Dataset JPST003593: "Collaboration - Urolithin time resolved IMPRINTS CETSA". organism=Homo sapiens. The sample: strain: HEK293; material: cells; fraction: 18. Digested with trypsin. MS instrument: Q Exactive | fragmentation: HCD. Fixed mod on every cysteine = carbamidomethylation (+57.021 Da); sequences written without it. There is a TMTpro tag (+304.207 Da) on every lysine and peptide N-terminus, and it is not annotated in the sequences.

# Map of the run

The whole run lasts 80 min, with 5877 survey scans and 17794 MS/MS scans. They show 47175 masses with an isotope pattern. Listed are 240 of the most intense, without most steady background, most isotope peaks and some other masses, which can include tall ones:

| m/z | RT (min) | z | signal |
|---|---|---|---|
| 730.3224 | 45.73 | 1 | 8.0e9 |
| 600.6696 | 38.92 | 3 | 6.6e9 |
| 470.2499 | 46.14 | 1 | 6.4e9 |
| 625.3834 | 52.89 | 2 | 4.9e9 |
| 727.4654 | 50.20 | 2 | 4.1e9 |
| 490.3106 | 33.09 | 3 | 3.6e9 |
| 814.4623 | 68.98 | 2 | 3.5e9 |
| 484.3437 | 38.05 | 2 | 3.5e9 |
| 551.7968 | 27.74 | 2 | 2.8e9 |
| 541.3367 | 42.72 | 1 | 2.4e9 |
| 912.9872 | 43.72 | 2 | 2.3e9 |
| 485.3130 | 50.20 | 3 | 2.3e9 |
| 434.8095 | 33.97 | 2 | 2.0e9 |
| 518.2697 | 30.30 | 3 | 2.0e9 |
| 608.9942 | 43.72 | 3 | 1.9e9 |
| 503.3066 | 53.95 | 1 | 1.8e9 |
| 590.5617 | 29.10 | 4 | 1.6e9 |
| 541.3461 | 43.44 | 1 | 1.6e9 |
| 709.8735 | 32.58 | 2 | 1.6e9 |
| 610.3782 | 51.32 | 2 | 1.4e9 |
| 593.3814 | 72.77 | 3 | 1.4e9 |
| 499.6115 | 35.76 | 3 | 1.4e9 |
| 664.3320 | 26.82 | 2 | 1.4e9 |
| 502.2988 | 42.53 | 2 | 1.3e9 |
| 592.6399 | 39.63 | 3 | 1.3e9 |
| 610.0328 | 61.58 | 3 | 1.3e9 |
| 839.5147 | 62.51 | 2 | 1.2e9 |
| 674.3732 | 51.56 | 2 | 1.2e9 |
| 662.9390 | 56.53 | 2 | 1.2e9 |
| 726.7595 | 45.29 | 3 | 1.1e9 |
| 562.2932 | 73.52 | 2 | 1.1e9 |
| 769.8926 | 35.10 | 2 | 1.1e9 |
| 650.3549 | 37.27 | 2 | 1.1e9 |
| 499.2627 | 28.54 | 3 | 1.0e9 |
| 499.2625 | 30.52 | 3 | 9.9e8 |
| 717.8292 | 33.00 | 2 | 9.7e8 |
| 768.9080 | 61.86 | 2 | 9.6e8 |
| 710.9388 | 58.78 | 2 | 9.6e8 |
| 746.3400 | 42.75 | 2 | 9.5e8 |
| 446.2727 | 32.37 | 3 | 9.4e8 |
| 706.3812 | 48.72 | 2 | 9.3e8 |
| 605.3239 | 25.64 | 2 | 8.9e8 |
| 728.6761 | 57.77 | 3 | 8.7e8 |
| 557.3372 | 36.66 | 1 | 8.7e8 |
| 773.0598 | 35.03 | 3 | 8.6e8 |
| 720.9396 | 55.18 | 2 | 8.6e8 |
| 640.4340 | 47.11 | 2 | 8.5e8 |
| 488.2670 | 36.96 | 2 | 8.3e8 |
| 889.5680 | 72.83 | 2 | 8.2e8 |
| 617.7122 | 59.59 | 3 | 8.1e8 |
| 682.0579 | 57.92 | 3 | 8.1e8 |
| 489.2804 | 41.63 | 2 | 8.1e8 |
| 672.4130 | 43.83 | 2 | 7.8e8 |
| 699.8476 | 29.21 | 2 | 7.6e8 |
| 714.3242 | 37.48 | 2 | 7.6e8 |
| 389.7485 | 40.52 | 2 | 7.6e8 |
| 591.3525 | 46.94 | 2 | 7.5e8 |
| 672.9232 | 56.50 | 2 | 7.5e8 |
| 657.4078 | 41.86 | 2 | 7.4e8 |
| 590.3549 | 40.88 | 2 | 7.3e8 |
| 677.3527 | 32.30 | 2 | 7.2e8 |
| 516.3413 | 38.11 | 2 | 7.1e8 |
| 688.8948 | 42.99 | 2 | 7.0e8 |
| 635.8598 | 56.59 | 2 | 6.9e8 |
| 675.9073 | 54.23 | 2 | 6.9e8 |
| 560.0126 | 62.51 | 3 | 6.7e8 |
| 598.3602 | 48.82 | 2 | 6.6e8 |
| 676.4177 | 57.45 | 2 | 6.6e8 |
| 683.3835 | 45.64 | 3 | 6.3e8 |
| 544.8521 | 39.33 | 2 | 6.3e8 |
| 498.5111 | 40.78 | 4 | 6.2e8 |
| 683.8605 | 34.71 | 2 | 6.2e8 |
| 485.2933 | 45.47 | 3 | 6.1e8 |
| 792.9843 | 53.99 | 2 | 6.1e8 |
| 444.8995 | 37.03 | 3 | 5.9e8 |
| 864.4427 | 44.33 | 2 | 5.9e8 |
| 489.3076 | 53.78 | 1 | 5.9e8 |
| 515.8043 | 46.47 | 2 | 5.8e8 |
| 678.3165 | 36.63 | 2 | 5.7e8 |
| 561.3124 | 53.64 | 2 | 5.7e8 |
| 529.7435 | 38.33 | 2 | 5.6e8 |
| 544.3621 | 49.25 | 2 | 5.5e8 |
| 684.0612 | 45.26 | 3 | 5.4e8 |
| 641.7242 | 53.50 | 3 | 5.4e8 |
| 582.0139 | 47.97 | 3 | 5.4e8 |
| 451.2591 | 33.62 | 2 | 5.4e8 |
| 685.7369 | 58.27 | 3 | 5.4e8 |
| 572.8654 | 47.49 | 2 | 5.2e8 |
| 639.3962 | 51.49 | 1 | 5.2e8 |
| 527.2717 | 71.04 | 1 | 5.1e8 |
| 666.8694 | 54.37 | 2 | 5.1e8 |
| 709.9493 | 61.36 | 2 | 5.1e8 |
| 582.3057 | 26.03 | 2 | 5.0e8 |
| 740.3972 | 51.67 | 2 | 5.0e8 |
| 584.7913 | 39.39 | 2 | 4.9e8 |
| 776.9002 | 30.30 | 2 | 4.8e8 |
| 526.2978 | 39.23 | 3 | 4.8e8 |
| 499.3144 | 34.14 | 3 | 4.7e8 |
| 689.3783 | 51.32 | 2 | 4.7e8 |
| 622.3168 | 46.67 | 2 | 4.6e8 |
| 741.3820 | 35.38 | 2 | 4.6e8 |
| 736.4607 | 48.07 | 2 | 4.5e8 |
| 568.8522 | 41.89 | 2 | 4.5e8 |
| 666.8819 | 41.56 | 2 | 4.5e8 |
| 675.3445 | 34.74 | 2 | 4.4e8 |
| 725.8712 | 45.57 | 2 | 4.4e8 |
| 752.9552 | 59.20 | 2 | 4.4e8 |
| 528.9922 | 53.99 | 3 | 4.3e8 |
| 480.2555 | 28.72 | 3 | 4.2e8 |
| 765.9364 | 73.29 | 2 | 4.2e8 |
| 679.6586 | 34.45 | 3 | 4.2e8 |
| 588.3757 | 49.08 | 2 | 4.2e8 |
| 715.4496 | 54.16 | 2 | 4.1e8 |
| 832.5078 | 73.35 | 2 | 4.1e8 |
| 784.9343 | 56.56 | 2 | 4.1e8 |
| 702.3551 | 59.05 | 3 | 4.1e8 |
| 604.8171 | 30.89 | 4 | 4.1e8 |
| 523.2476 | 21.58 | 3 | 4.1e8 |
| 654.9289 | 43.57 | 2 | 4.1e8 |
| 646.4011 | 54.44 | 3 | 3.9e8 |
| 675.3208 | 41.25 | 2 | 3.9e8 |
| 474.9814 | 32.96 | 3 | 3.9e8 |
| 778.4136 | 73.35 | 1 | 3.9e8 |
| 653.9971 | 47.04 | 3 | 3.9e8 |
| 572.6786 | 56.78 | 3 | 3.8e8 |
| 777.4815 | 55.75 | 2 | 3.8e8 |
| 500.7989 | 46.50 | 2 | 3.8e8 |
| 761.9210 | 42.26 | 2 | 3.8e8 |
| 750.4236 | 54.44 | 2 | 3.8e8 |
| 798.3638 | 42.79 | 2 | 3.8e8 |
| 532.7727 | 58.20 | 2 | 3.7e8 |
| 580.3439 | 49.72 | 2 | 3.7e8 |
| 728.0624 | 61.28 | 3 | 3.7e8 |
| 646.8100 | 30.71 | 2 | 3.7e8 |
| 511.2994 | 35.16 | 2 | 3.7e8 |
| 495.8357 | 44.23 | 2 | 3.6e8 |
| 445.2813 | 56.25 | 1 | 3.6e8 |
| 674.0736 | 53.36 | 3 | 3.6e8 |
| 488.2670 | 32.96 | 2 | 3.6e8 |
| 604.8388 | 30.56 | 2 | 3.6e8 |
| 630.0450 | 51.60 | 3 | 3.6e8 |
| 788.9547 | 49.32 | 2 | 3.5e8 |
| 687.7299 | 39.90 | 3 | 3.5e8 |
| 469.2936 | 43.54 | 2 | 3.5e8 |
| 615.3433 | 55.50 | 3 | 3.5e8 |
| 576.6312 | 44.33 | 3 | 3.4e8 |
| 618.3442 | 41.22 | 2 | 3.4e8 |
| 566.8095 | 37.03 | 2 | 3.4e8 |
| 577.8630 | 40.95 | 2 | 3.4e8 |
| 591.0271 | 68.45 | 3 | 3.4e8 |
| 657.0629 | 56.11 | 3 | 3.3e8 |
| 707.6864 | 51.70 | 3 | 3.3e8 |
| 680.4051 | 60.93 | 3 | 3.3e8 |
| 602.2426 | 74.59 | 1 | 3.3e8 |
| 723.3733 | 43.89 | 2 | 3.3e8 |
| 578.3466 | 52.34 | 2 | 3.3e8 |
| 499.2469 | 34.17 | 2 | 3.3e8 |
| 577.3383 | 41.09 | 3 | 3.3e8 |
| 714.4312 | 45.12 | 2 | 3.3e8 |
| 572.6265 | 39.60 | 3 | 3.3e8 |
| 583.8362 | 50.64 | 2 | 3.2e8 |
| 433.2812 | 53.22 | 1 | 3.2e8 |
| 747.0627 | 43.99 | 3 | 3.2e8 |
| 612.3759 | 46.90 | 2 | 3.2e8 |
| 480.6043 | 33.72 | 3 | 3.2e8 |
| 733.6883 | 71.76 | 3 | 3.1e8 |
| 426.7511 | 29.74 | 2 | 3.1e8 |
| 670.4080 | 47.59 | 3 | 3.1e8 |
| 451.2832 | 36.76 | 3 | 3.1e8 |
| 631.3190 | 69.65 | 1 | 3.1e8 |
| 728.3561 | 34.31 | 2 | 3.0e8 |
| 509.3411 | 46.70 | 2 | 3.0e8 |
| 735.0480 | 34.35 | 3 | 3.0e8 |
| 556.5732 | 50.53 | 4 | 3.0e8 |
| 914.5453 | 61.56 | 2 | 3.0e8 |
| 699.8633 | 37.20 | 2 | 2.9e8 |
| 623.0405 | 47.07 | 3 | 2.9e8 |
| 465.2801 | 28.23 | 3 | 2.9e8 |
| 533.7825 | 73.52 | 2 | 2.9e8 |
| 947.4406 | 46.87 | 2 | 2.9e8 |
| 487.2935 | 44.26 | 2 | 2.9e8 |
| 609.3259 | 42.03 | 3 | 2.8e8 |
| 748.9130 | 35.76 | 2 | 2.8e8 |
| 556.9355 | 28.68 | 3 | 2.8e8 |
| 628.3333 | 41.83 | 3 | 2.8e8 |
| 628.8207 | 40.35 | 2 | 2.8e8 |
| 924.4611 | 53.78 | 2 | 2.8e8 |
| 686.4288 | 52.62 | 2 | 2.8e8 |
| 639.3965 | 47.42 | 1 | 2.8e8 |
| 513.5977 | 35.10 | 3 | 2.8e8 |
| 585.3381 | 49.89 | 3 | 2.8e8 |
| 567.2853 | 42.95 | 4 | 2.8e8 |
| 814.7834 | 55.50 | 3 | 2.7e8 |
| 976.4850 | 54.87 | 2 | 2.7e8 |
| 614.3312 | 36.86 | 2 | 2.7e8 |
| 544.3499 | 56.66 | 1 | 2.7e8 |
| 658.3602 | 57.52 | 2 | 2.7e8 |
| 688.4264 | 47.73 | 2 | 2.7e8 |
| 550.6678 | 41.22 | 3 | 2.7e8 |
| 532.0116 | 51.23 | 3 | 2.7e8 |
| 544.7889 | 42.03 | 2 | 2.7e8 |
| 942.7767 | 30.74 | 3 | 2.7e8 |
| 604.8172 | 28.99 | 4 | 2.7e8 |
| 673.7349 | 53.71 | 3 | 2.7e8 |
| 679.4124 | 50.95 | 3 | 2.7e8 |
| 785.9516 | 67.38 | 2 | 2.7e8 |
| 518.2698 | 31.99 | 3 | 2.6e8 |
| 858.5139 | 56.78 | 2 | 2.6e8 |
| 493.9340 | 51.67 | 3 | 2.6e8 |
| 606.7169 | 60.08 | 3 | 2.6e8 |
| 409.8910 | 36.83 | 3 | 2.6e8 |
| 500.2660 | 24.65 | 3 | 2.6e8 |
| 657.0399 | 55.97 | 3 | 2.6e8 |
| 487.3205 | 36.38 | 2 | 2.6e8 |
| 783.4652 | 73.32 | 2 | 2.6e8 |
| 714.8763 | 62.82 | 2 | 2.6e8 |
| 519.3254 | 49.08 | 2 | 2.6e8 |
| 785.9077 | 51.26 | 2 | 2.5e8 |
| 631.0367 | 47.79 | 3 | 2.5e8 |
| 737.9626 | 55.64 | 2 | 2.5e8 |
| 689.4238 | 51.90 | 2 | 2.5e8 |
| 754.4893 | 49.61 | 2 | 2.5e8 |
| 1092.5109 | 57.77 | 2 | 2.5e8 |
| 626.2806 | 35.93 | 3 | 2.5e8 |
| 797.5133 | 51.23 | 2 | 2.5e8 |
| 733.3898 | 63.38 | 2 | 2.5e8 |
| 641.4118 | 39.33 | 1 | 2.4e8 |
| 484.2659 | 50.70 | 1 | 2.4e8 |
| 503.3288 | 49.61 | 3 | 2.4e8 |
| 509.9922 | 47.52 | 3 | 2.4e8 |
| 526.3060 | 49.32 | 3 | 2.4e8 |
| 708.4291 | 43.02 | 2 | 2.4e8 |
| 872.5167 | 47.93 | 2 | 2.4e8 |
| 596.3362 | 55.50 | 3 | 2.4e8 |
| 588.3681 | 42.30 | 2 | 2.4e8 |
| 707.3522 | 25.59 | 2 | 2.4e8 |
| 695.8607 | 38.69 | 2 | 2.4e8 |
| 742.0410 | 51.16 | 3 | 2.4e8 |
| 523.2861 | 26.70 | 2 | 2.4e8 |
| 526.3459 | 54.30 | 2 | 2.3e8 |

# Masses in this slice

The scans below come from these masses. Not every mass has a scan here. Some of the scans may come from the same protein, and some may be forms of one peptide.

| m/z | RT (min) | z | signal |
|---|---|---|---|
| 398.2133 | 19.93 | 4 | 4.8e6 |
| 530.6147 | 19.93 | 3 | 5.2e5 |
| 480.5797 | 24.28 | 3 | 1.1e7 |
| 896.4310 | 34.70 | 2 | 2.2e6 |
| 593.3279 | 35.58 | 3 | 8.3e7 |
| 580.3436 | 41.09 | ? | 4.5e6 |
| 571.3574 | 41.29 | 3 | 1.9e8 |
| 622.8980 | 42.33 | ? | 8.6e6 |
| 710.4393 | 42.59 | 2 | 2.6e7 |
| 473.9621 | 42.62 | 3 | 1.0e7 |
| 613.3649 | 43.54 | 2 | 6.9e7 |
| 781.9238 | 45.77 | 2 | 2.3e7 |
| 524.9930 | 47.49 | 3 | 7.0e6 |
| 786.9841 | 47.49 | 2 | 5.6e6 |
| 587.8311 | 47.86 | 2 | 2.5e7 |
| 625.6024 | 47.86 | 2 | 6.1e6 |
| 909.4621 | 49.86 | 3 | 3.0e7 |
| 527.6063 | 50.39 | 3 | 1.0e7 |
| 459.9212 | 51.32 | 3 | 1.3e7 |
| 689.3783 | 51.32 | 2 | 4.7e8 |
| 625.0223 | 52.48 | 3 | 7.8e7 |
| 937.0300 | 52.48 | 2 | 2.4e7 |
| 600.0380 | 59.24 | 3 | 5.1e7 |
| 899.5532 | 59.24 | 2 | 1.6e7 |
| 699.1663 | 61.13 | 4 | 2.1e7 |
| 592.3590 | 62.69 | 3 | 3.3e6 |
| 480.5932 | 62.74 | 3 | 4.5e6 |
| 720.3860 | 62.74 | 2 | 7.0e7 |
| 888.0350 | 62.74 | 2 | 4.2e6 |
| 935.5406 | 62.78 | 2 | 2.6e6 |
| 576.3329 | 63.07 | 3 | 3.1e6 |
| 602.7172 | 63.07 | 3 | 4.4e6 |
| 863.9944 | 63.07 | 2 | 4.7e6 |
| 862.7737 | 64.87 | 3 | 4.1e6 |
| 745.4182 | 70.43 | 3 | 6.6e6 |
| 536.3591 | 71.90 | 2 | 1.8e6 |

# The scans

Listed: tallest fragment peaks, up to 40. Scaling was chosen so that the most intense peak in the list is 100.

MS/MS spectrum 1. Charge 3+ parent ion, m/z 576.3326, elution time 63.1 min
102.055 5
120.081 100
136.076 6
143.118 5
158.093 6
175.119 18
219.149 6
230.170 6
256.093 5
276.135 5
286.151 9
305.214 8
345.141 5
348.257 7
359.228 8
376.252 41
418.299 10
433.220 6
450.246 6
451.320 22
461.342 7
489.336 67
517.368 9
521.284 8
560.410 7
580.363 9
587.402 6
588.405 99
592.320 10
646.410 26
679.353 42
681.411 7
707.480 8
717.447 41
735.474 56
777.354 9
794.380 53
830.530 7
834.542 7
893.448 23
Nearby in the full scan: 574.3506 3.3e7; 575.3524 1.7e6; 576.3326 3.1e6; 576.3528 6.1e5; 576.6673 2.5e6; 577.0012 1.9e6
Putative peptide: AIVFVVDSAAFQR
Estimated probability: 99%
Peak labels:
120.081,immonium F
158.093,y(1)-NH3
175.119,y(1)
276.135,internal FQ
286.151,y(2)-NH3
305.214,intact tag
345.141,internal DSAA
348.257,a(1)
376.252,b(1)
433.220,y(3)-NH3
450.246,y(3)
461.342,a(2)
489.336,b(2)
521.284,y(4)
560.410,a(3)
588.405,b(3)
592.320,y(5)
679.353,y(6)
707.480,a(4)
735.474,b(4)
777.354,y(7)-NH3
794.380,y(7)
834.542,b(5)
893.448,y(8)

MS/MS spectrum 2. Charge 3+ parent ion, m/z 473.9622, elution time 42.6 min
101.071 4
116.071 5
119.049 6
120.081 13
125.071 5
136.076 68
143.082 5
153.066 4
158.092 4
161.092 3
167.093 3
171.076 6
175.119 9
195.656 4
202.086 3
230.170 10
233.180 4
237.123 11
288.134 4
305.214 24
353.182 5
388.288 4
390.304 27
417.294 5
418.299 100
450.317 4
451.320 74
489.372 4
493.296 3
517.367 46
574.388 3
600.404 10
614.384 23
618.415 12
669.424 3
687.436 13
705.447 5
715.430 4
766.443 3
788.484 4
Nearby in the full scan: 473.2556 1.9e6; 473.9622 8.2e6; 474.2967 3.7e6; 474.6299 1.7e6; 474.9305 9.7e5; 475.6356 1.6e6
Putative peptide: IVTSTYK
Estimated probability: 99%
Peak labels:
136.076,immonium Y
305.214,intact tag
390.304,a(1)
418.299,b(1)
451.320,y(1)
489.372,a(2)
517.367,b(2)
600.404,b(3)-H2O
614.384,y(2)
618.415,b(3)
687.436,b(4)-H2O
705.447,b(4)
715.430,y(3)
788.484,b(5)-H2O

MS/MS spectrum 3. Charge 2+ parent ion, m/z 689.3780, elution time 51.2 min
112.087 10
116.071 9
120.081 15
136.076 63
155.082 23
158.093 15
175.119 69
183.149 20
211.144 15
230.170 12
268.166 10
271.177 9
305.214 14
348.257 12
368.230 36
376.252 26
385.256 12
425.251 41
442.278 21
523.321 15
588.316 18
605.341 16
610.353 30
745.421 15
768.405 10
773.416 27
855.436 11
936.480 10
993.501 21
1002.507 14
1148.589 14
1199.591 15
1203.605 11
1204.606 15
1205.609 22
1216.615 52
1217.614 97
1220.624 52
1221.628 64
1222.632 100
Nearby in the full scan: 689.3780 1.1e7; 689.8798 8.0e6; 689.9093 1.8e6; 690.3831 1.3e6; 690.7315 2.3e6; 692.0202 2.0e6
Putative peptide: AFSYYGPLR
Estimated probability: 99%
Peak labels:
112.087,immonium R-NH3
120.081,immonium F
136.076,immonium Y
155.082,internal GP
158.093,y(1)-NH3
175.119,y(1)
183.149,internal PL-CO
211.144,internal PL
268.166,internal GPL
271.177,y(2)-NH3
305.214,intact tag
348.257,a(1)
368.230,y(3)-NH3
376.252,b(1)
385.256,y(3)
425.251,y(4)-NH3
442.278,y(4)
523.321,b(2)
588.316,y(5)-NH3
605.341,y(5)
610.353,b(3)
745.421,a(4)
768.405,y(6)
773.416,b(4)
855.436,y(7)
936.480,b(5)
993.501,b(6)
1002.507,y(8)

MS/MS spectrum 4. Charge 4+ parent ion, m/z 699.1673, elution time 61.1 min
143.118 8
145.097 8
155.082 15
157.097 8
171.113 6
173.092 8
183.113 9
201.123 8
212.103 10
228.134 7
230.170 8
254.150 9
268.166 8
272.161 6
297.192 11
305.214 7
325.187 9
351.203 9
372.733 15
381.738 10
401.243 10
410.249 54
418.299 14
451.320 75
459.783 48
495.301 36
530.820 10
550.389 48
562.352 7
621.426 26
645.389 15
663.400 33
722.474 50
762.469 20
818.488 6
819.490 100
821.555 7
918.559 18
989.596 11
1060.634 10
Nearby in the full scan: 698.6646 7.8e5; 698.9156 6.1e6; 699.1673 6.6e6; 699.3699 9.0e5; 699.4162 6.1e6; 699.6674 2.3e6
Putative peptide: no peptide assigned

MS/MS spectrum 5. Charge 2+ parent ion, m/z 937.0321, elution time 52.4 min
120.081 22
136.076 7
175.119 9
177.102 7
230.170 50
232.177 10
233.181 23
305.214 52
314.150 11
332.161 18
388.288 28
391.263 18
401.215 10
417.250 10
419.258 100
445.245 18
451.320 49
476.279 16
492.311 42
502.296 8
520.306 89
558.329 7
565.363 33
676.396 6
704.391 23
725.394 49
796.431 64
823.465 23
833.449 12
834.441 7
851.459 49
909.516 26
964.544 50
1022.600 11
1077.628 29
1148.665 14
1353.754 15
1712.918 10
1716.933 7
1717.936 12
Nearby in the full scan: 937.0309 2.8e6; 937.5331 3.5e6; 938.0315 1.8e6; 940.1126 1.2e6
Putative peptide: NTPSFLIACNK
Estimated probability: 99%
Peak labels:
120.081,immonium F
305.214,intact tag
314.150,internal PSF-H2O
332.161,internal PSF
391.263,a(1)
419.258,b(1)
445.245,internal PSFL
451.320,y(1)
492.311,a(2)
502.296,b(2)-H2O
520.306,b(2)
558.329,internal PSFLI
565.363,y(2)
676.396,a(4)
704.391,b(4)
725.394,y(3)
796.431,y(4)
823.465,a(5)
833.449,b(5)-H2O
834.441,b(5)-NH3
851.459,b(5)
909.516,y(5)
964.544,b(6)
1022.600,y(6)
1077.628,b(7)
1148.665,b(8)
1353.754,y(9)

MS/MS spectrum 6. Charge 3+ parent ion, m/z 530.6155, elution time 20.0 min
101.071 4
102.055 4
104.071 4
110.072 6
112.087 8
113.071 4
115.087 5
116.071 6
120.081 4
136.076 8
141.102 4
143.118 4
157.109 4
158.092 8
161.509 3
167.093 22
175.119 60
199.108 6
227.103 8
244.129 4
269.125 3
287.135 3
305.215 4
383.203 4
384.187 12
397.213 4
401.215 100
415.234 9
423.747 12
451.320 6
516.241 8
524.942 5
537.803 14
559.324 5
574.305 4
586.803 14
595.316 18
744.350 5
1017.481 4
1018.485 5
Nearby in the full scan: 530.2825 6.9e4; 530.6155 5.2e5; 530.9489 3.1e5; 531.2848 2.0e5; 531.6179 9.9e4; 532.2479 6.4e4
Putative peptide: RRNDLDDPER
Estimated probability: 90%
Peak labels:
102.055,immonium E
112.087,immonium R-NH3
157.109,y(1)-H2O
158.092,y(1)-NH3
175.119,y(1)
199.108,internal PE-CO
227.103,internal PE
287.135,y(2)-NH3
305.215,intact tag
383.203,y(3)-H2O
384.187,y(3)-NH3
401.215,y(3)
415.234,b(4)-NH3++
423.747,b(4)++
516.241,y(4)
524.942,prec-NH3+++
537.803,b(6)++
586.803,b(7)-NH3++
595.316,b(7)++
744.350,y(6)

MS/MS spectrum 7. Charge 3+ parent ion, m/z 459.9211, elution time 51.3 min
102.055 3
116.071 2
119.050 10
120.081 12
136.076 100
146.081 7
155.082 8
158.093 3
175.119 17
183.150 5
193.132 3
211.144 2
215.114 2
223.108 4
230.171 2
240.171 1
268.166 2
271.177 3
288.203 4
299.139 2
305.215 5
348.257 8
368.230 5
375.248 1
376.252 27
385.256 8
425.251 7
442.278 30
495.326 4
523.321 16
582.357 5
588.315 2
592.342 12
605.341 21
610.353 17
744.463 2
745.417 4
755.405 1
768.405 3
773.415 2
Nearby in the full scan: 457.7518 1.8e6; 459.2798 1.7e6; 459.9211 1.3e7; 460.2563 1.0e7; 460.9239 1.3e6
Same neutral mass as scan 3, in a different charge state and at about the same time. The peaks in common include scan 3's b(2), b(3), b(4), y(1), y(3), y(4), y(5) and y(6).
Putative peptide: AFSYYGPLR
Estimated probability: 99%
Peak labels:
120.081,immonium F
136.076,immonium Y
155.082,internal GP
158.093,y(1)-NH3
175.119,y(1)
183.150,internal PL-CO
193.132,y(3)++
211.144,internal PL
268.166,internal GPL
271.177,y(2)-NH3
288.203,y(2)
305.215,intact tag
348.257,a(1)
368.230,y(3)-NH3
376.252,b(1)
385.256,y(3)
425.251,y(4)-NH3
442.278,y(4)
495.326,a(2)
523.321,b(2)
582.357,a(3)
588.315,y(5)-NH3
592.342,b(3)-H2O
605.341,y(5)
610.353,b(3)
745.417,a(4)
755.405,b(4)-H2O
768.405,y(6)
773.415,b(4)

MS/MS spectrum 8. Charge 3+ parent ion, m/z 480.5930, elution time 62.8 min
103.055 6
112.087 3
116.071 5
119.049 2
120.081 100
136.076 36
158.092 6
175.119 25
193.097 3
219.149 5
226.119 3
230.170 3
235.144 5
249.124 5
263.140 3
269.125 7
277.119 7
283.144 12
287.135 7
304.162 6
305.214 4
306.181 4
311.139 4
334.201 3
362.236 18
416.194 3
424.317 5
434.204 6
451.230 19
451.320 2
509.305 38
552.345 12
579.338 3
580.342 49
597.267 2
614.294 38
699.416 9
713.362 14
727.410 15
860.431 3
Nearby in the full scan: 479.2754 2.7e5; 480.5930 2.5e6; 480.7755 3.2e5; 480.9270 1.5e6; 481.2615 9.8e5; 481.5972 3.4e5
Putative peptide: GFAFVYFER
Estimated probability: 99%
Peak labels:
112.087,immonium R-NH3
120.081,immonium F
136.076,immonium Y
158.092,y(1)-NH3
175.119,y(1)
226.119,y(3)++
235.144,internal VY-CO
249.124,internal FE-CO
263.140,internal VY
277.119,internal FE
283.144,internal YF-CO
287.135,y(2)-NH3
304.162,y(2)
305.214,intact tag
311.139,internal YF
362.236,b(1)
434.204,y(3)-NH3
451.230,y(3)
509.305,b(2)
552.345,a(3)
580.342,b(3)
597.267,y(4)-NH3
614.294,y(4)
699.416,a(4)
713.362,y(5)
727.410,b(4)
860.431,y(6)

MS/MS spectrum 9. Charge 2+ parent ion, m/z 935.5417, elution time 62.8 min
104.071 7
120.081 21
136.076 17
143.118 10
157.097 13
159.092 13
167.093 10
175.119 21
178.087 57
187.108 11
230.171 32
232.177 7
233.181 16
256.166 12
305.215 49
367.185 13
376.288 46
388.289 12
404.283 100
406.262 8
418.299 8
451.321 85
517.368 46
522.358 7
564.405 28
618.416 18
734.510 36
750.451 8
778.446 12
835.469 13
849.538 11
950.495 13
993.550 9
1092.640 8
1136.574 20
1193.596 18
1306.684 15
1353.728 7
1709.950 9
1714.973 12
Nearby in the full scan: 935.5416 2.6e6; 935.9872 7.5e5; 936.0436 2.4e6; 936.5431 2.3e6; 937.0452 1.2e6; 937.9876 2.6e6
Putative peptide: VITCGWDGLIK
Estimated probability: 99%
Peak labels:
159.092,immonium W
305.215,intact tag
376.288,a(1)
404.283,b(1)
451.321,y(1)
517.368,b(2)
564.405,y(2)
618.416,b(3)
734.510,y(4)
750.451,a(4)
778.446,b(4)
835.469,b(5)
849.538,y(5)
1092.640,y(7)
1136.574,b(7)
1193.596,b(8)
1306.684,b(9)
1353.728,y(9)

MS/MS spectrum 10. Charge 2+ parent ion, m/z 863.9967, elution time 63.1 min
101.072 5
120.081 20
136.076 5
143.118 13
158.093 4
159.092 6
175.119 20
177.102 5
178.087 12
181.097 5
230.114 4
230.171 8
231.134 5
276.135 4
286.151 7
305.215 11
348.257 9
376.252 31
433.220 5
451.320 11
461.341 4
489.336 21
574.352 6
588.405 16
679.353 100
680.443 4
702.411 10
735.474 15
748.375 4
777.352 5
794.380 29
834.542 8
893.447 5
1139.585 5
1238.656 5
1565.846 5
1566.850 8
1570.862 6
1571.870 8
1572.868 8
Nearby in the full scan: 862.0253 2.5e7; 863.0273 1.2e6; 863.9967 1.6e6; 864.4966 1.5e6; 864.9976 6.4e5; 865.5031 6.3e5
The same neutral mass as scan 1, at another charge and at about the same time. Recurring here: scan 1's b(2), b(3), b(4), b(5), y(1), y(6), y(7) and y(8).
Putative peptide: AIVFVVDSAAFQR
Estimated probability: 99%
Peak labels:
101.072,immonium Q
120.081,immonium F
158.093,y(1)-NH3
175.119,y(1)
230.114,internal SAA
276.135,internal FQ
286.151,y(2)-NH3
305.215,intact tag
348.257,a(1)
376.252,b(1)
433.220,y(3)-NH3
461.341,a(2)
489.336,b(2)
588.405,b(3)
679.353,y(6)
735.474,b(4)
777.352,y(7)-NH3
794.380,y(7)
834.542,b(5)
893.447,y(8)
1139.585,y(10)
1238.656,y(11)

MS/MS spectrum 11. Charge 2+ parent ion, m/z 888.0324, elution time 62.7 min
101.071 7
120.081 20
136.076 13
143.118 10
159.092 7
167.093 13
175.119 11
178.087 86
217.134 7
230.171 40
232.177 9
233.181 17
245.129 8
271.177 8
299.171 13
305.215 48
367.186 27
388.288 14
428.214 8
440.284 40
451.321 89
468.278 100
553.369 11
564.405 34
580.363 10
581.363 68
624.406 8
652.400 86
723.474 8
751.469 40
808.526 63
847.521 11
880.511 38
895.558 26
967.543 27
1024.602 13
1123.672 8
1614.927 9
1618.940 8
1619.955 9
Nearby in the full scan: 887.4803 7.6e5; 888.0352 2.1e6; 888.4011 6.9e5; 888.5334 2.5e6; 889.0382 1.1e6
Putative peptide: YLAVESPFLK
Estimated probability: 99%
Peak labels:
120.081,immonium F
136.076,immonium Y
217.134,internal PF-CO
245.129,internal PF
305.215,intact tag
440.284,a(1)
451.321,y(1)
468.278,b(1)
553.369,a(2)
564.405,y(2)
581.363,b(2)
624.406,a(3)
652.400,b(3)
723.474,a(4)
751.469,b(4)
808.526,y(4)
880.511,b(5)
895.558,y(5)
967.543,b(6)
1024.602,y(6)
1123.672,y(7)

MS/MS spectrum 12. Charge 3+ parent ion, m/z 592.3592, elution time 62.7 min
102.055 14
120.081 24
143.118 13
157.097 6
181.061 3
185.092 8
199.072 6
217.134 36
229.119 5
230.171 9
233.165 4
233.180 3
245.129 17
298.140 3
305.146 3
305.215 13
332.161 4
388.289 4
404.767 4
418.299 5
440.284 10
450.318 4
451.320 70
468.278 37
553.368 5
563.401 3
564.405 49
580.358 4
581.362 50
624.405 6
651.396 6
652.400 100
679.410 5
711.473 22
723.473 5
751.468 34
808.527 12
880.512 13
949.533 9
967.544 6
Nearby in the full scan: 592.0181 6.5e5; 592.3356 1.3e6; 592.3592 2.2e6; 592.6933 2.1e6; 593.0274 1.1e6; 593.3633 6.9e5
The same neutral mass as scan 11, at another charge and at about the same time. The peaks in common include that scan's b(2), b(3), b(4), b(5), b(6), y(1), y(2) and y(4).
Putative peptide: YLAVESPFLK
Estimated probability: 99%
Peak labels:
102.055,immonium E
120.081,immonium F
157.097,internal SP-CO
185.092,internal SP
217.134,internal PF-CO
229.119,internal VE
245.129,internal PF
305.215,intact tag
332.161,internal SPF
404.767,y(4)++
440.284,a(1)
451.320,y(1)
468.278,b(1)
553.368,a(2)
564.405,y(2)
581.362,b(2)
624.405,a(3)
652.400,b(3)
711.473,y(3)
723.473,a(4)
751.468,b(4)
808.527,y(4)
880.512,b(5)
949.533,b(6)-H2O
967.544,b(6)

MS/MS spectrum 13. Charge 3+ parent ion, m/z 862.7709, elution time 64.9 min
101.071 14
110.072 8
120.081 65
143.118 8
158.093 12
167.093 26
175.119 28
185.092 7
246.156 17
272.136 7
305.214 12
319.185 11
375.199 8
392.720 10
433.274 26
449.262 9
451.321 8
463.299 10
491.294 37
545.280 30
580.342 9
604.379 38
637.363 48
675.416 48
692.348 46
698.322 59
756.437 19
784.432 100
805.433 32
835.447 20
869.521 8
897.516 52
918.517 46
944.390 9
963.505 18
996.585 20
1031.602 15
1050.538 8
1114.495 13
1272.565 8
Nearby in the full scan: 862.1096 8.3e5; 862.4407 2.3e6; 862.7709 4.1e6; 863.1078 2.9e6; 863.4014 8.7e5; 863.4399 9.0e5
Putative peptide: WLACQSM[+15.9949]DNQILIFGAQNR via the M+1 peak
Estimated probability: 99%
Peak labels:
101.071,immonium Q
120.081,immonium F
158.093,y(1)-NH3
175.119,y(1)
272.136,y(2)-NH3
305.214,intact tag
463.299,a(1)
491.294,b(1)
545.280,y(5)
604.379,b(2)
675.416,b(3)
692.348,y(6)
805.433,y(7)
835.447,b(4)
918.517,y(8)
963.505,b(5)
1031.602,y(9)
1050.538,b(6)

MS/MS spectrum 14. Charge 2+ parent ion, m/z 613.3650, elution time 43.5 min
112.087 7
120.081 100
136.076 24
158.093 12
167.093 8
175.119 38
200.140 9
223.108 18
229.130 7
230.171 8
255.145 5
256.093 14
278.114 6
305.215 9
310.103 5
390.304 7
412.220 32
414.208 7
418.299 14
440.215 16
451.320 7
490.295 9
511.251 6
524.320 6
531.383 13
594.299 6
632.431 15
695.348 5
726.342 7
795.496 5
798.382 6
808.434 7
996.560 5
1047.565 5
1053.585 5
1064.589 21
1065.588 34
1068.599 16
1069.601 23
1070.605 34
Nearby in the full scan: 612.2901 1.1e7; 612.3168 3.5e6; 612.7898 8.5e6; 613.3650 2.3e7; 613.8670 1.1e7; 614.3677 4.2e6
Putative peptide: LLTYNAAR
Estimated probability: 99%
Peak labels:
112.087,immonium R-NH3
136.076,immonium Y
158.093,y(1)-NH3
175.119,y(1)
229.130,y(2)-NH3
305.215,intact tag
390.304,a(1)
414.208,y(4)-NH3
418.299,b(1)
531.383,b(2)
594.299,y(5)
632.431,b(3)
695.348,y(6)
795.496,b(4)
808.434,y(7)

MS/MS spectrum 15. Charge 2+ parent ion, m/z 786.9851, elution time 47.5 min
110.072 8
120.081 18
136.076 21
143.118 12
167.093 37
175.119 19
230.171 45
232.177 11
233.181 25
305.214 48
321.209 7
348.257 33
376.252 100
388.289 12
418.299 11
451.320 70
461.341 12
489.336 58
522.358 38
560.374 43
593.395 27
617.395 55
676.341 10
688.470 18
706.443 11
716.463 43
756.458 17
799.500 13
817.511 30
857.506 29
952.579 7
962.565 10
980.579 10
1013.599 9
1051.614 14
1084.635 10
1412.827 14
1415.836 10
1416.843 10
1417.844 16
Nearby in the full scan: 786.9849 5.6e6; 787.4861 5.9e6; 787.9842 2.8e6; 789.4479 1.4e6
Putative peptide: ALAGVTYAAK
Estimated probability: 99%
Peak labels:
136.076,immonium Y
305.214,intact tag
348.257,a(1)
376.252,b(1)
451.320,y(1)
461.341,a(2)
489.336,b(2)
522.358,y(2)
560.374,b(3)
593.395,y(3)
617.395,b(4)
688.470,a(5)
716.463,b(5)
756.458,y(4)
799.500,b(6)-H2O
817.511,b(6)
857.506,y(5)
952.579,a(7)
962.565,b(7)-H2O
980.579,b(7)
1013.599,y(7)
1051.614,b(8)
1084.635,y(8)

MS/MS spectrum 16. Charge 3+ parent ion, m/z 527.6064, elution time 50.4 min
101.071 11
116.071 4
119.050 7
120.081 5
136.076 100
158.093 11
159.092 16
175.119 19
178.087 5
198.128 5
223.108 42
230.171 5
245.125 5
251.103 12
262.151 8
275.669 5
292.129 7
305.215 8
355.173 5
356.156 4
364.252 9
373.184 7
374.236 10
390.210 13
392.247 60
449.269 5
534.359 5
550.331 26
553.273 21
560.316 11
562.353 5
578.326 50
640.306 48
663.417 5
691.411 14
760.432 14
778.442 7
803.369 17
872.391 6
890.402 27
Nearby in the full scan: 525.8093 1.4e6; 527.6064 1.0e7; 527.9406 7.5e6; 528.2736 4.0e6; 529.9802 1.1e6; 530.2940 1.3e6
Putative peptide: SWLSYSYQSR
Estimated probability: 99%
Peak labels:
101.071,immonium Q
136.076,immonium Y
158.093,y(1)-NH3
159.092,immonium W
175.119,y(1)
223.108,internal SY-CO
245.125,y(2)-NH3
251.103,internal SY
262.151,y(2)
292.129,internal YQ
305.215,intact tag
364.252,a(1)
373.184,y(3)-NH3
390.210,y(3)
392.247,b(1)
550.331,a(2)
553.273,y(4)
560.316,b(2)-H2O
578.326,b(2)
640.306,y(5)
663.417,a(3)
691.411,b(3)
760.432,b(4)-H2O
778.442,b(4)
803.369,y(6)
872.391,y(7)-H2O
890.402,y(7)

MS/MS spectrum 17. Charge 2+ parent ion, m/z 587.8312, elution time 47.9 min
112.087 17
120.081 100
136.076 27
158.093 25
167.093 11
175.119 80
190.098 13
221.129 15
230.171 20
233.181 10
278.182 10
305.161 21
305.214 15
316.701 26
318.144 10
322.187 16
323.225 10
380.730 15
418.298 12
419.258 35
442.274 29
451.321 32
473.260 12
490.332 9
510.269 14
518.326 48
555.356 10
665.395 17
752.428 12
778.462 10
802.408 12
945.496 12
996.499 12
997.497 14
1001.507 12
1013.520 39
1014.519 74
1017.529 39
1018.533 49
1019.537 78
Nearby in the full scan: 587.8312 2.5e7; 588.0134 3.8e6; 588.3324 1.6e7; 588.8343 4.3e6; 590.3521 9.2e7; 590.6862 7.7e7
Putative peptide: NVFSTFR
Estimated probability: 99%
Peak labels:
112.087,immonium R-NH3
120.081,immonium F
158.093,y(1)-NH3
175.119,y(1)
305.161,y(2)-NH3
305.214,intact tag
322.187,y(2)
419.258,b(1)
490.332,a(2)
510.269,y(4)
518.326,b(2)
665.395,b(3)
752.428,b(4)

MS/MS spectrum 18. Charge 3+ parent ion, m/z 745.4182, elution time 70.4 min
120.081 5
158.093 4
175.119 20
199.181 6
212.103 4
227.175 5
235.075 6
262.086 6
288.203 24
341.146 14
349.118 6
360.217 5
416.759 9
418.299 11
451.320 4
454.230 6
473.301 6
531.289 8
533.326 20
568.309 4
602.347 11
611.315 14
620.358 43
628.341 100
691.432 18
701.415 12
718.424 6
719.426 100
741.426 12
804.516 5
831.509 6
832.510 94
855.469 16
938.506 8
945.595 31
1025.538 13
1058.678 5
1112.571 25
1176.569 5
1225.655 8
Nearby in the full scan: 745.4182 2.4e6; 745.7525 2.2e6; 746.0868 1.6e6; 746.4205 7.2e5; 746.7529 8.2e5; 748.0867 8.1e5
Putative peptide: LDSVLLLSSM[+15.9949]NLPGGELR
Estimated probability: 99%
Peak labels:
158.093,y(1)-NH3
175.119,y(1)
199.181,internal LL-CO
212.103,internal PGG
227.175,internal LL
235.075,internal SM[+15.9949]
262.086,internal M[+15.9949]N
288.203,y(2)
341.146,internal PGGE
349.118,internal SM[+15.9949]N
418.299,b(1)
454.230,internal PGGEL
531.289,y(5)
533.326,b(2)
602.347,b(3)-H2O
611.315,y(6)-NH3
620.358,b(3)
628.341,y(6)
691.432,a(4)
701.415,b(4)-H2O
719.426,b(4)
741.426,y(7)
804.516,a(5)
832.510,b(5)
855.469,y(8)
938.506,y(9)-CH4SO
945.595,b(6)
1025.538,y(10)-CH4SO
1058.678,b(7)
1112.571,y(11)-CH4SO
1176.569,y(11)
1225.655,y(12)-CH4SO

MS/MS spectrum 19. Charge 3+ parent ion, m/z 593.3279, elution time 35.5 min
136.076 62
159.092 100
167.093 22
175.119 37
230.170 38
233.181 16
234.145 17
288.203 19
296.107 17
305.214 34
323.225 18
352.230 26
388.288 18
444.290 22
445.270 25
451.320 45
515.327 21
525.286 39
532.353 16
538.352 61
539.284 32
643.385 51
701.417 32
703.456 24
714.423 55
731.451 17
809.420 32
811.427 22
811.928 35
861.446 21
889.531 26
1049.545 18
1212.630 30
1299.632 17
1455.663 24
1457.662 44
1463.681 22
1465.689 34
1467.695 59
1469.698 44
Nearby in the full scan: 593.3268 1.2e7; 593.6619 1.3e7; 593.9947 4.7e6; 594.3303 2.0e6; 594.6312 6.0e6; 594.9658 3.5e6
Putative peptide: RAQAWCYSK
Estimated probability: 99%
Peak labels:
136.076,immonium Y
159.092,immonium W
305.214,intact tag
451.320,y(1)
515.327,b(2)-NH3
532.353,b(2)
538.352,y(2)
539.284,b(6)++
643.385,b(3)-NH3
701.417,y(3)
703.456,a(4)
714.423,b(4)-NH3
731.451,b(4)
861.446,y(4)

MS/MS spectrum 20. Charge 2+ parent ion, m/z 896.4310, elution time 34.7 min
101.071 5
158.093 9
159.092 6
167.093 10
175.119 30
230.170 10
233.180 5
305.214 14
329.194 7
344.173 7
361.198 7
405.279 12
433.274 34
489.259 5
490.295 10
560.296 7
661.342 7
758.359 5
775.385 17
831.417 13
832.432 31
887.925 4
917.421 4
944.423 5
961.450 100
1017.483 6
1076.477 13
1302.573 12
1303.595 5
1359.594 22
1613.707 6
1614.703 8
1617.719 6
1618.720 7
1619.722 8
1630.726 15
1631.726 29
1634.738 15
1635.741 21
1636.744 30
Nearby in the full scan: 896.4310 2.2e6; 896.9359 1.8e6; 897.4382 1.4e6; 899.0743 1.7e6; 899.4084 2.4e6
Putative peptide: QGPEDGENTAQWR
Estimated probability: 99%
Peak labels:
101.071,immonium Q
158.093,y(1)-NH3
159.092,immonium W
175.119,y(1)
305.214,intact tag
344.173,y(2)-NH3
361.198,y(2)
405.279,a(1)
433.274,b(1)
489.259,y(3)
490.295,b(2)
560.296,y(4)
661.342,y(5)
758.359,y(6)-NH3
775.385,y(6)
831.417,b(5)
887.925,prec-NH3++
944.423,y(8)-NH3
961.450,y(8)
1017.483,b(7)
1076.477,y(9)
1302.573,y(11)
1359.594,y(12)

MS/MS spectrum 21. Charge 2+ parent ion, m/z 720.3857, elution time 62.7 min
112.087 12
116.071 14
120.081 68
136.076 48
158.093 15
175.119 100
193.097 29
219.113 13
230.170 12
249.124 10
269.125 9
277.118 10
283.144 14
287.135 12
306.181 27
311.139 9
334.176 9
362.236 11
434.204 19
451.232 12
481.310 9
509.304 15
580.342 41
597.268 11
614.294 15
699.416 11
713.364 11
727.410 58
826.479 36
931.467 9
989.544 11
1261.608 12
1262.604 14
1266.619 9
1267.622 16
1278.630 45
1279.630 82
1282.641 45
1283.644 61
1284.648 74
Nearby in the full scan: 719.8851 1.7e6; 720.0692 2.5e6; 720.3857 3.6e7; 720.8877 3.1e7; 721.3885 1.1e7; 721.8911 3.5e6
Same neutral mass as scan 8, at another charge and at about the same time. The peaks in common include scan 8's b(1), b(2), b(3), b(4), y(1), y(3), y(4) and y(5).
Putative peptide: GFAFVYFER
Estimated probability: 99%
Peak labels:
112.087,immonium R-NH3
120.081,immonium F
136.076,immonium Y
158.093,y(1)-NH3
175.119,y(1)
219.113,internal FA
249.124,internal FE-CO
277.118,internal FE
283.144,internal YF-CO
287.135,y(2)-NH3
311.139,internal YF
362.236,b(1)
434.204,y(3)-NH3
451.232,y(3)
481.310,a(2)
509.304,b(2)
580.342,b(3)
597.268,y(4)-NH3
614.294,y(4)
699.416,a(4)
713.364,y(5)
727.410,b(4)
826.479,b(5)
931.467,y(7)
989.544,b(6)

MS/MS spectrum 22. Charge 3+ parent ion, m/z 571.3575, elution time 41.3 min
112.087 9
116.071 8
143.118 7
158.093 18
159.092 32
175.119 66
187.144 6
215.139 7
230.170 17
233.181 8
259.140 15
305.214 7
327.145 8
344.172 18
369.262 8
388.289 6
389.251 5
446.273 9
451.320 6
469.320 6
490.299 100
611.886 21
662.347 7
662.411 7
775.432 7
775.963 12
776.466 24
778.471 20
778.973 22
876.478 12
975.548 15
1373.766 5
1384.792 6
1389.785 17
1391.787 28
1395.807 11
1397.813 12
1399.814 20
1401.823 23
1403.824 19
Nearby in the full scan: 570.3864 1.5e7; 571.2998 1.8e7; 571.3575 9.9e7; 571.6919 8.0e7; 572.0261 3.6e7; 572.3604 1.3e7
Putative peptide: KVTLGDTLTR
Estimated probability: 99%
Peak labels:
112.087,immonium R-NH3
158.093,y(1)-NH3
175.119,y(1)
187.144,internal TL-CO
215.139,internal TL
259.140,y(2)-NH3
305.214,intact tag
369.262,b(1)++
389.251,y(3)
469.320,b(3)++
490.299,y(4)
611.886,b(6)++
662.347,y(6)
662.411,b(7)++
775.432,y(7)
876.478,y(8)
975.548,y(9)

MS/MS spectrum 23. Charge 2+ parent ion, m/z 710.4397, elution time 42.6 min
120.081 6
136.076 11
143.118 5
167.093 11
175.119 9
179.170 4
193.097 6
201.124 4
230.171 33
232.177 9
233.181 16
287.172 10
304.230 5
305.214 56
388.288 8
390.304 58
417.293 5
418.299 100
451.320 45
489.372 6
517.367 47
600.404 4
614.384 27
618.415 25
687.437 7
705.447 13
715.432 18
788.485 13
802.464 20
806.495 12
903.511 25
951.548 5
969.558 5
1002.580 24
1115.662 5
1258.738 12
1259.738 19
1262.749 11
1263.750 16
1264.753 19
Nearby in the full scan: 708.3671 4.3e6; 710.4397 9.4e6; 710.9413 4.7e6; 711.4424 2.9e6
The same neutral mass as scan 2, at another charge and at about the same time. The peaks in common include scan 2's b(1), b(2), b(3), b(4), y(1), y(2) and y(3).
Putative peptide: IVTSTYK
Estimated probability: 99%
Peak labels:
136.076,immonium Y
201.124,internal VT
305.214,intact tag
390.304,a(1)
418.299,b(1)
451.320,y(1)
489.372,a(2)
517.367,b(2)
600.404,b(3)-H2O
614.384,y(2)
618.415,b(3)
687.437,b(4)-H2O
705.447,b(4)
715.432,y(3)
788.485,b(5)-H2O
802.464,y(4)
806.495,b(5)
903.511,y(5)
951.548,b(6)-H2O
969.558,b(6)
1002.580,y(6)

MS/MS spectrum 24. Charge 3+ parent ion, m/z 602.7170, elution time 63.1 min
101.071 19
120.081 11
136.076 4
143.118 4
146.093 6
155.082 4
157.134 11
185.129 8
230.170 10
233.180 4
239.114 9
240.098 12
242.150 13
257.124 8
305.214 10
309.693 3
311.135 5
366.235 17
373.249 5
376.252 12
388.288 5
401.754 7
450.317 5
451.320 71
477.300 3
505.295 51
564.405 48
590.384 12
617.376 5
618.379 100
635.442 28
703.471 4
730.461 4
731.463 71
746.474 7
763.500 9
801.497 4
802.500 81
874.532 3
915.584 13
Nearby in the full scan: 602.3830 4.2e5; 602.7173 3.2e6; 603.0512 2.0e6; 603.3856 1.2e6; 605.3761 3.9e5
Putative peptide: AEILALQQALK
Estimated probability: 99%
Peak labels:
101.071,immonium Q
157.134,internal LA-CO
185.129,internal LA
242.150,internal LQ
257.124,internal QQ
305.214,intact tag
376.252,b(1)
451.320,y(1)
477.300,a(2)
505.295,b(2)
564.405,y(2)
590.384,a(3)
618.379,b(3)
635.442,y(3)
703.471,a(4)
731.463,b(4)
746.474,y(4)-NH3
763.500,y(4)
802.500,b(5)
874.532,y(5)-NH3
915.584,b(6)

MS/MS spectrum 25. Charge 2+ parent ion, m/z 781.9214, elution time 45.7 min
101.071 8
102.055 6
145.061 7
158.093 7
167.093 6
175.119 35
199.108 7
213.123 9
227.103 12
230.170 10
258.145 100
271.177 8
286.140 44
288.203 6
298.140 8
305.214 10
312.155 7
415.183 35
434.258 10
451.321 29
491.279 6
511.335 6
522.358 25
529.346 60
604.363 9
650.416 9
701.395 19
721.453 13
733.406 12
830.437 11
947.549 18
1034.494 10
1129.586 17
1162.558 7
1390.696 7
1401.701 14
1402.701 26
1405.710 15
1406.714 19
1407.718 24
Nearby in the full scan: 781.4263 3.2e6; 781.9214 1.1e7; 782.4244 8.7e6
Putative peptide: EGLEEGDQILR
Estimated probability: 99%
Peak labels:
101.071,immonium Q
102.055,immonium E
158.093,y(1)-NH3
175.119,y(1)
271.177,y(2)-NH3
288.203,y(2)
305.214,intact tag
434.258,b(1)
491.279,b(2)
511.335,y(4)-H2O
529.346,y(4)
604.363,b(3)
701.395,y(6)
733.406,b(4)
830.437,y(7)
1034.494,b(7)
1129.586,y(10)
1162.558,b(8)

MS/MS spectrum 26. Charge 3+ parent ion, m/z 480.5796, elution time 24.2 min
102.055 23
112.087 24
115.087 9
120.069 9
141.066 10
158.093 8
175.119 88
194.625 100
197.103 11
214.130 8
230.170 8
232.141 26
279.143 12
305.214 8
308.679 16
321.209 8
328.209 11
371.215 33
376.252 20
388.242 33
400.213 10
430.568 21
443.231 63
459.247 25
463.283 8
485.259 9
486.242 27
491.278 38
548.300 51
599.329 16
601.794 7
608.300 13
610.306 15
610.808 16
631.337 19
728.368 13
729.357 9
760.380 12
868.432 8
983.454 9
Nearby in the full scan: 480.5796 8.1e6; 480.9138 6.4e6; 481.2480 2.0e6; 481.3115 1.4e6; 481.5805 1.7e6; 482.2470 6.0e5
Putative peptide: AN[+0.9840]GM[+15.9949]ELDGRR
Estimated probability: 99%
Peak labels:
102.055,immonium E
112.087,immonium R-NH3
158.093,y(1)-NH3
175.119,y(1)
194.625,y(3)++
214.130,internal GR
305.214,intact tag
308.679,y(5)++
371.215,y(3)-NH3
376.252,b(1)
388.242,y(3)
459.247,prec-CH4SO+++
463.283,a(2)
485.259,y(4)-H2O
486.242,y(4)-NH3
491.278,b(2)
548.300,b(3)
599.329,y(5)-NH3
631.337,b(4)-CH4SO
728.368,y(6)-NH3
760.380,b(5)-CH4SO

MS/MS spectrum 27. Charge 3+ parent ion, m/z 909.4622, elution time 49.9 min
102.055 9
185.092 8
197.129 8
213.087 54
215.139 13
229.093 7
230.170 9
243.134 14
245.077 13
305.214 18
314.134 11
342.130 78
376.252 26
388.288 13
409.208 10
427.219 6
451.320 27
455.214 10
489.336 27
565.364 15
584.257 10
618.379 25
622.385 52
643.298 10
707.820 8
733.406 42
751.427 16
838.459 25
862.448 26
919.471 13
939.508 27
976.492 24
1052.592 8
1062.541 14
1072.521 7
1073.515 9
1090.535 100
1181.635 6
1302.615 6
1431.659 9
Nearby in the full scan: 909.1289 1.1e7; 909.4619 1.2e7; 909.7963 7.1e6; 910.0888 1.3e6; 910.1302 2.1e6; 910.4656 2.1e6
Putative peptide: unassigned

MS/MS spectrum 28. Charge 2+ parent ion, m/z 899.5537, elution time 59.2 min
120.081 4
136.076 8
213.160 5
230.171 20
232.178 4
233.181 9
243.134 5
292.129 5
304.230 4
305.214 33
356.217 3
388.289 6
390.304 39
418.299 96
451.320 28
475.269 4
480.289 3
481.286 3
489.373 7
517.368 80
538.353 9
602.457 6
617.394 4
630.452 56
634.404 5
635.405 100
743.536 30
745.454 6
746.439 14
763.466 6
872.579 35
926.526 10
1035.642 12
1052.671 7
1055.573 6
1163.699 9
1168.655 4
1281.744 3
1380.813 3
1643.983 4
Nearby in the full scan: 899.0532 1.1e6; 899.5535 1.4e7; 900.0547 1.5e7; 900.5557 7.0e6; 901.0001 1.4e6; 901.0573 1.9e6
Putative peptide: IVILEYQPSK
Estimated probability: 99%
Peak labels:
136.076,immonium Y
213.160,internal VI
243.134,internal LE
292.129,internal YQ
305.214,intact tag
356.217,internal ILE
390.304,a(1)
418.299,b(1)
451.320,y(1)
489.373,a(2)
517.368,b(2)
538.353,y(2)
602.457,a(3)
617.394,y(3)-H2O
630.452,b(3)
635.405,y(3)
743.536,b(4)
745.454,y(4)-H2O
746.439,y(4)-NH3
763.466,y(4)
872.579,b(5)
926.526,y(5)
1035.642,b(6)
1055.573,y(6)
1163.699,b(7)
1168.655,y(7)
1281.744,y(8)
1380.813,y(9)

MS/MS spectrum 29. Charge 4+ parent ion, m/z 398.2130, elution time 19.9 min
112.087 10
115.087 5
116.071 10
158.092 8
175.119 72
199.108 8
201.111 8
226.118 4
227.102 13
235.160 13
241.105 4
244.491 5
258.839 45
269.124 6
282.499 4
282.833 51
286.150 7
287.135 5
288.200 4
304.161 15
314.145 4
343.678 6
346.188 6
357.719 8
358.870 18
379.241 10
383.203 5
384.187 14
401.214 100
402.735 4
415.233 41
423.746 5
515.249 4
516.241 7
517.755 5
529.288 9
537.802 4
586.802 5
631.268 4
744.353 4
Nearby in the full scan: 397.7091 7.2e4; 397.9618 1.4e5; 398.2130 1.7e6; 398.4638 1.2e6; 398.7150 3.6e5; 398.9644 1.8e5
Same neutral mass as scan 6, in a different charge state and at about the same time. Shared peaks include that scan's b(4)++, b(6)++, y(1), y(3), y(4) and y(6).
Putative peptide: RRNDLDDPER
Estimated probability: 99%
Peak labels:
112.087,immonium R-NH3
158.092,y(1)-NH3
175.119,y(1)
199.108,internal PE-CO
201.111,y(3)++
227.102,internal PE
244.491,b(3)+++
282.833,b(4)+++
286.150,y(2)-H2O
287.135,y(2)-NH3
304.161,y(2)
357.719,b(3)-NH3++
358.870,b(6)+++
383.203,y(3)-H2O
384.187,y(3)-NH3
401.214,y(3)
415.233,b(4)-NH3++
423.746,b(4)++
516.241,y(4)
529.288,b(6)-NH3++
537.802,b(6)++
586.802,b(7)-NH3++
631.268,y(5)
744.353,y(6)

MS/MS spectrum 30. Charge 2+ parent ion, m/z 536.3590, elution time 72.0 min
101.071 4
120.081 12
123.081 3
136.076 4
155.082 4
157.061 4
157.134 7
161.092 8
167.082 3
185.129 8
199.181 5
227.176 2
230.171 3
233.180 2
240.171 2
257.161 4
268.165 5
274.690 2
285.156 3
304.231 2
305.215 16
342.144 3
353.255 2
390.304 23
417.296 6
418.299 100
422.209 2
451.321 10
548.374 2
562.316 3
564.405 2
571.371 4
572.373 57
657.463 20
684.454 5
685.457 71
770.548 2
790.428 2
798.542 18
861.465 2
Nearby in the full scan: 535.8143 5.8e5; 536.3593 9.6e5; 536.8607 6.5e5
Putative peptide: IPGIIIAA
Estimated probability: 95%
Peak labels:
155.082,internal PG
157.134,internal IA-CO
161.092,y(2)
185.129,internal IA
199.181,internal II-CO
227.176,internal II
268.165,internal PGI
305.215,intact tag
390.304,a(1)
418.299,b(1)
572.373,b(3)
657.463,a(4)
685.457,b(4)
770.548,a(5)
798.542,b(5)

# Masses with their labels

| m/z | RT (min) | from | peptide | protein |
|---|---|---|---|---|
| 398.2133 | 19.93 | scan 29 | RRNDLDDPER | SF3B3 |
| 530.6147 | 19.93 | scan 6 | RRNDLDDPER | SF3B3 |
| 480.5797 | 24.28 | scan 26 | AN[+0.9840]GM[+15.9949]ELDGRR | TRA2A (or a close relative) |
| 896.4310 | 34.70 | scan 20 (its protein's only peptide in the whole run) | QGPEDGENTAQWR | PSEN2 (rests on one peptide) |
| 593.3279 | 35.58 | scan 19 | RAQAWCYSK | RAB7A |
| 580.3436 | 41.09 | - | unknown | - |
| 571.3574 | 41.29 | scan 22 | KVTLGDTLTR | ACIN1 |
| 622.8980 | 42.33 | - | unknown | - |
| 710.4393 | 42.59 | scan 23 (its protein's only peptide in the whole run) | IVTSTYK | CTSZ (rests on one peptide) |
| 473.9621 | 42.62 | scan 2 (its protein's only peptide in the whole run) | IVTSTYK | CTSZ (rests on one peptide) |
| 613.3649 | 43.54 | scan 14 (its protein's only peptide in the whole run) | LLTYNAAR | ACADSB (rests on one peptide) |
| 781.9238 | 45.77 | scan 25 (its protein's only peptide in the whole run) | EGLEEGDQILR | TJP1 (rests on one peptide) |
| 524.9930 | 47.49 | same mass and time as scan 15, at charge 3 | ALAGVTYAAK | BAIAP2 |
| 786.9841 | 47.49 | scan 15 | ALAGVTYAAK | BAIAP2 |
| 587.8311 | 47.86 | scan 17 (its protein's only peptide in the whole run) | NVFSTFR | ATL3 (rests on one peptide) |
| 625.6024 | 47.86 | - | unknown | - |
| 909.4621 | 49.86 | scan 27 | unknown | - |
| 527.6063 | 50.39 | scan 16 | SWLSYSYQSR | SF3B3 |
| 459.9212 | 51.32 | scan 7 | AFSYYGPLR | SRSF7 |
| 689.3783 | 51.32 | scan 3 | AFSYYGPLR | SRSF7 |
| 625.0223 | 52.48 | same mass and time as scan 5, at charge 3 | NTPSFLIACNK | SRPRB |
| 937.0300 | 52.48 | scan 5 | NTPSFLIACNK | SRPRB |
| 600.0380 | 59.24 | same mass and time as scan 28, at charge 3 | IVILEYQPSK | SF3B3 |
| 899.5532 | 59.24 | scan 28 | IVILEYQPSK | SF3B3 |
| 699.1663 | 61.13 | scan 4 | unknown | - |
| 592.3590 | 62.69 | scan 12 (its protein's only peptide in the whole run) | YLAVESPFLK | CPT1A (rests on one peptide) |
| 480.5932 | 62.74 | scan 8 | GFAFVYFER | TRA2A |
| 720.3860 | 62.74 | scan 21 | GFAFVYFER | TRA2A |
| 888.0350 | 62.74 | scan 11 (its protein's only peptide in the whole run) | YLAVESPFLK | CPT1A (rests on one peptide) |
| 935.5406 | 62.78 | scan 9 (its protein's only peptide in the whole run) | VITCGWDGLIK | CDC40 (rests on one peptide) |
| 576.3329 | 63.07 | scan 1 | AIVFVVDSAAFQR | SRPRB |
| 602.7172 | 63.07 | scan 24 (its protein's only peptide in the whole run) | AEILALQQALK | CIT (rests on one peptide) |
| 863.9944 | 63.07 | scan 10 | AIVFVVDSAAFQR | SRPRB |
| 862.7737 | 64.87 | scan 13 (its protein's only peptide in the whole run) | WLACQSM[+15.9949]DNQILIFGAQNR via the M+1 peak | CDC40 (rests on one peptide) |
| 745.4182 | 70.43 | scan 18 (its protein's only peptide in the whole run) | LDSVLLLSSM[+15.9949]NLPGGELR | EXOSC2 (rests on one peptide) |
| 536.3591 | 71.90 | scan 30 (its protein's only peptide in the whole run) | IPGIIIAA | MCM5 (rests on one peptide) |

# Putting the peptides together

- Scans 1, 5 and 10: 2 peptides of Signal recognition particle receptor subunit beta (SRPRB, Q9Y5M8). These scans cover residues 138-150 and 171-181 of its 271 residues.
- Scans 6, 16, 28 and 29: 3 peptides of Splicing factor 3B subunit 3 (SF3B3, Q15393). These scans cover residues 87-96, 274-283 and 719-728 of its 1217 residues.
- Scans 8, 21 and 26: 2 peptides of Transformer-2 protein homolog alpha (TRA2A, Q13595). These scans cover residues 161-169 and 180-189 of its 282 residues. 1 of the peptides could also come from a close relative.
- Scans 9 and 13: 2 peptides of Pre-mRNA-processing factor 17 (CDC40, O60508). These scans cover residues 475-493 and 566-576 of its 579 residues.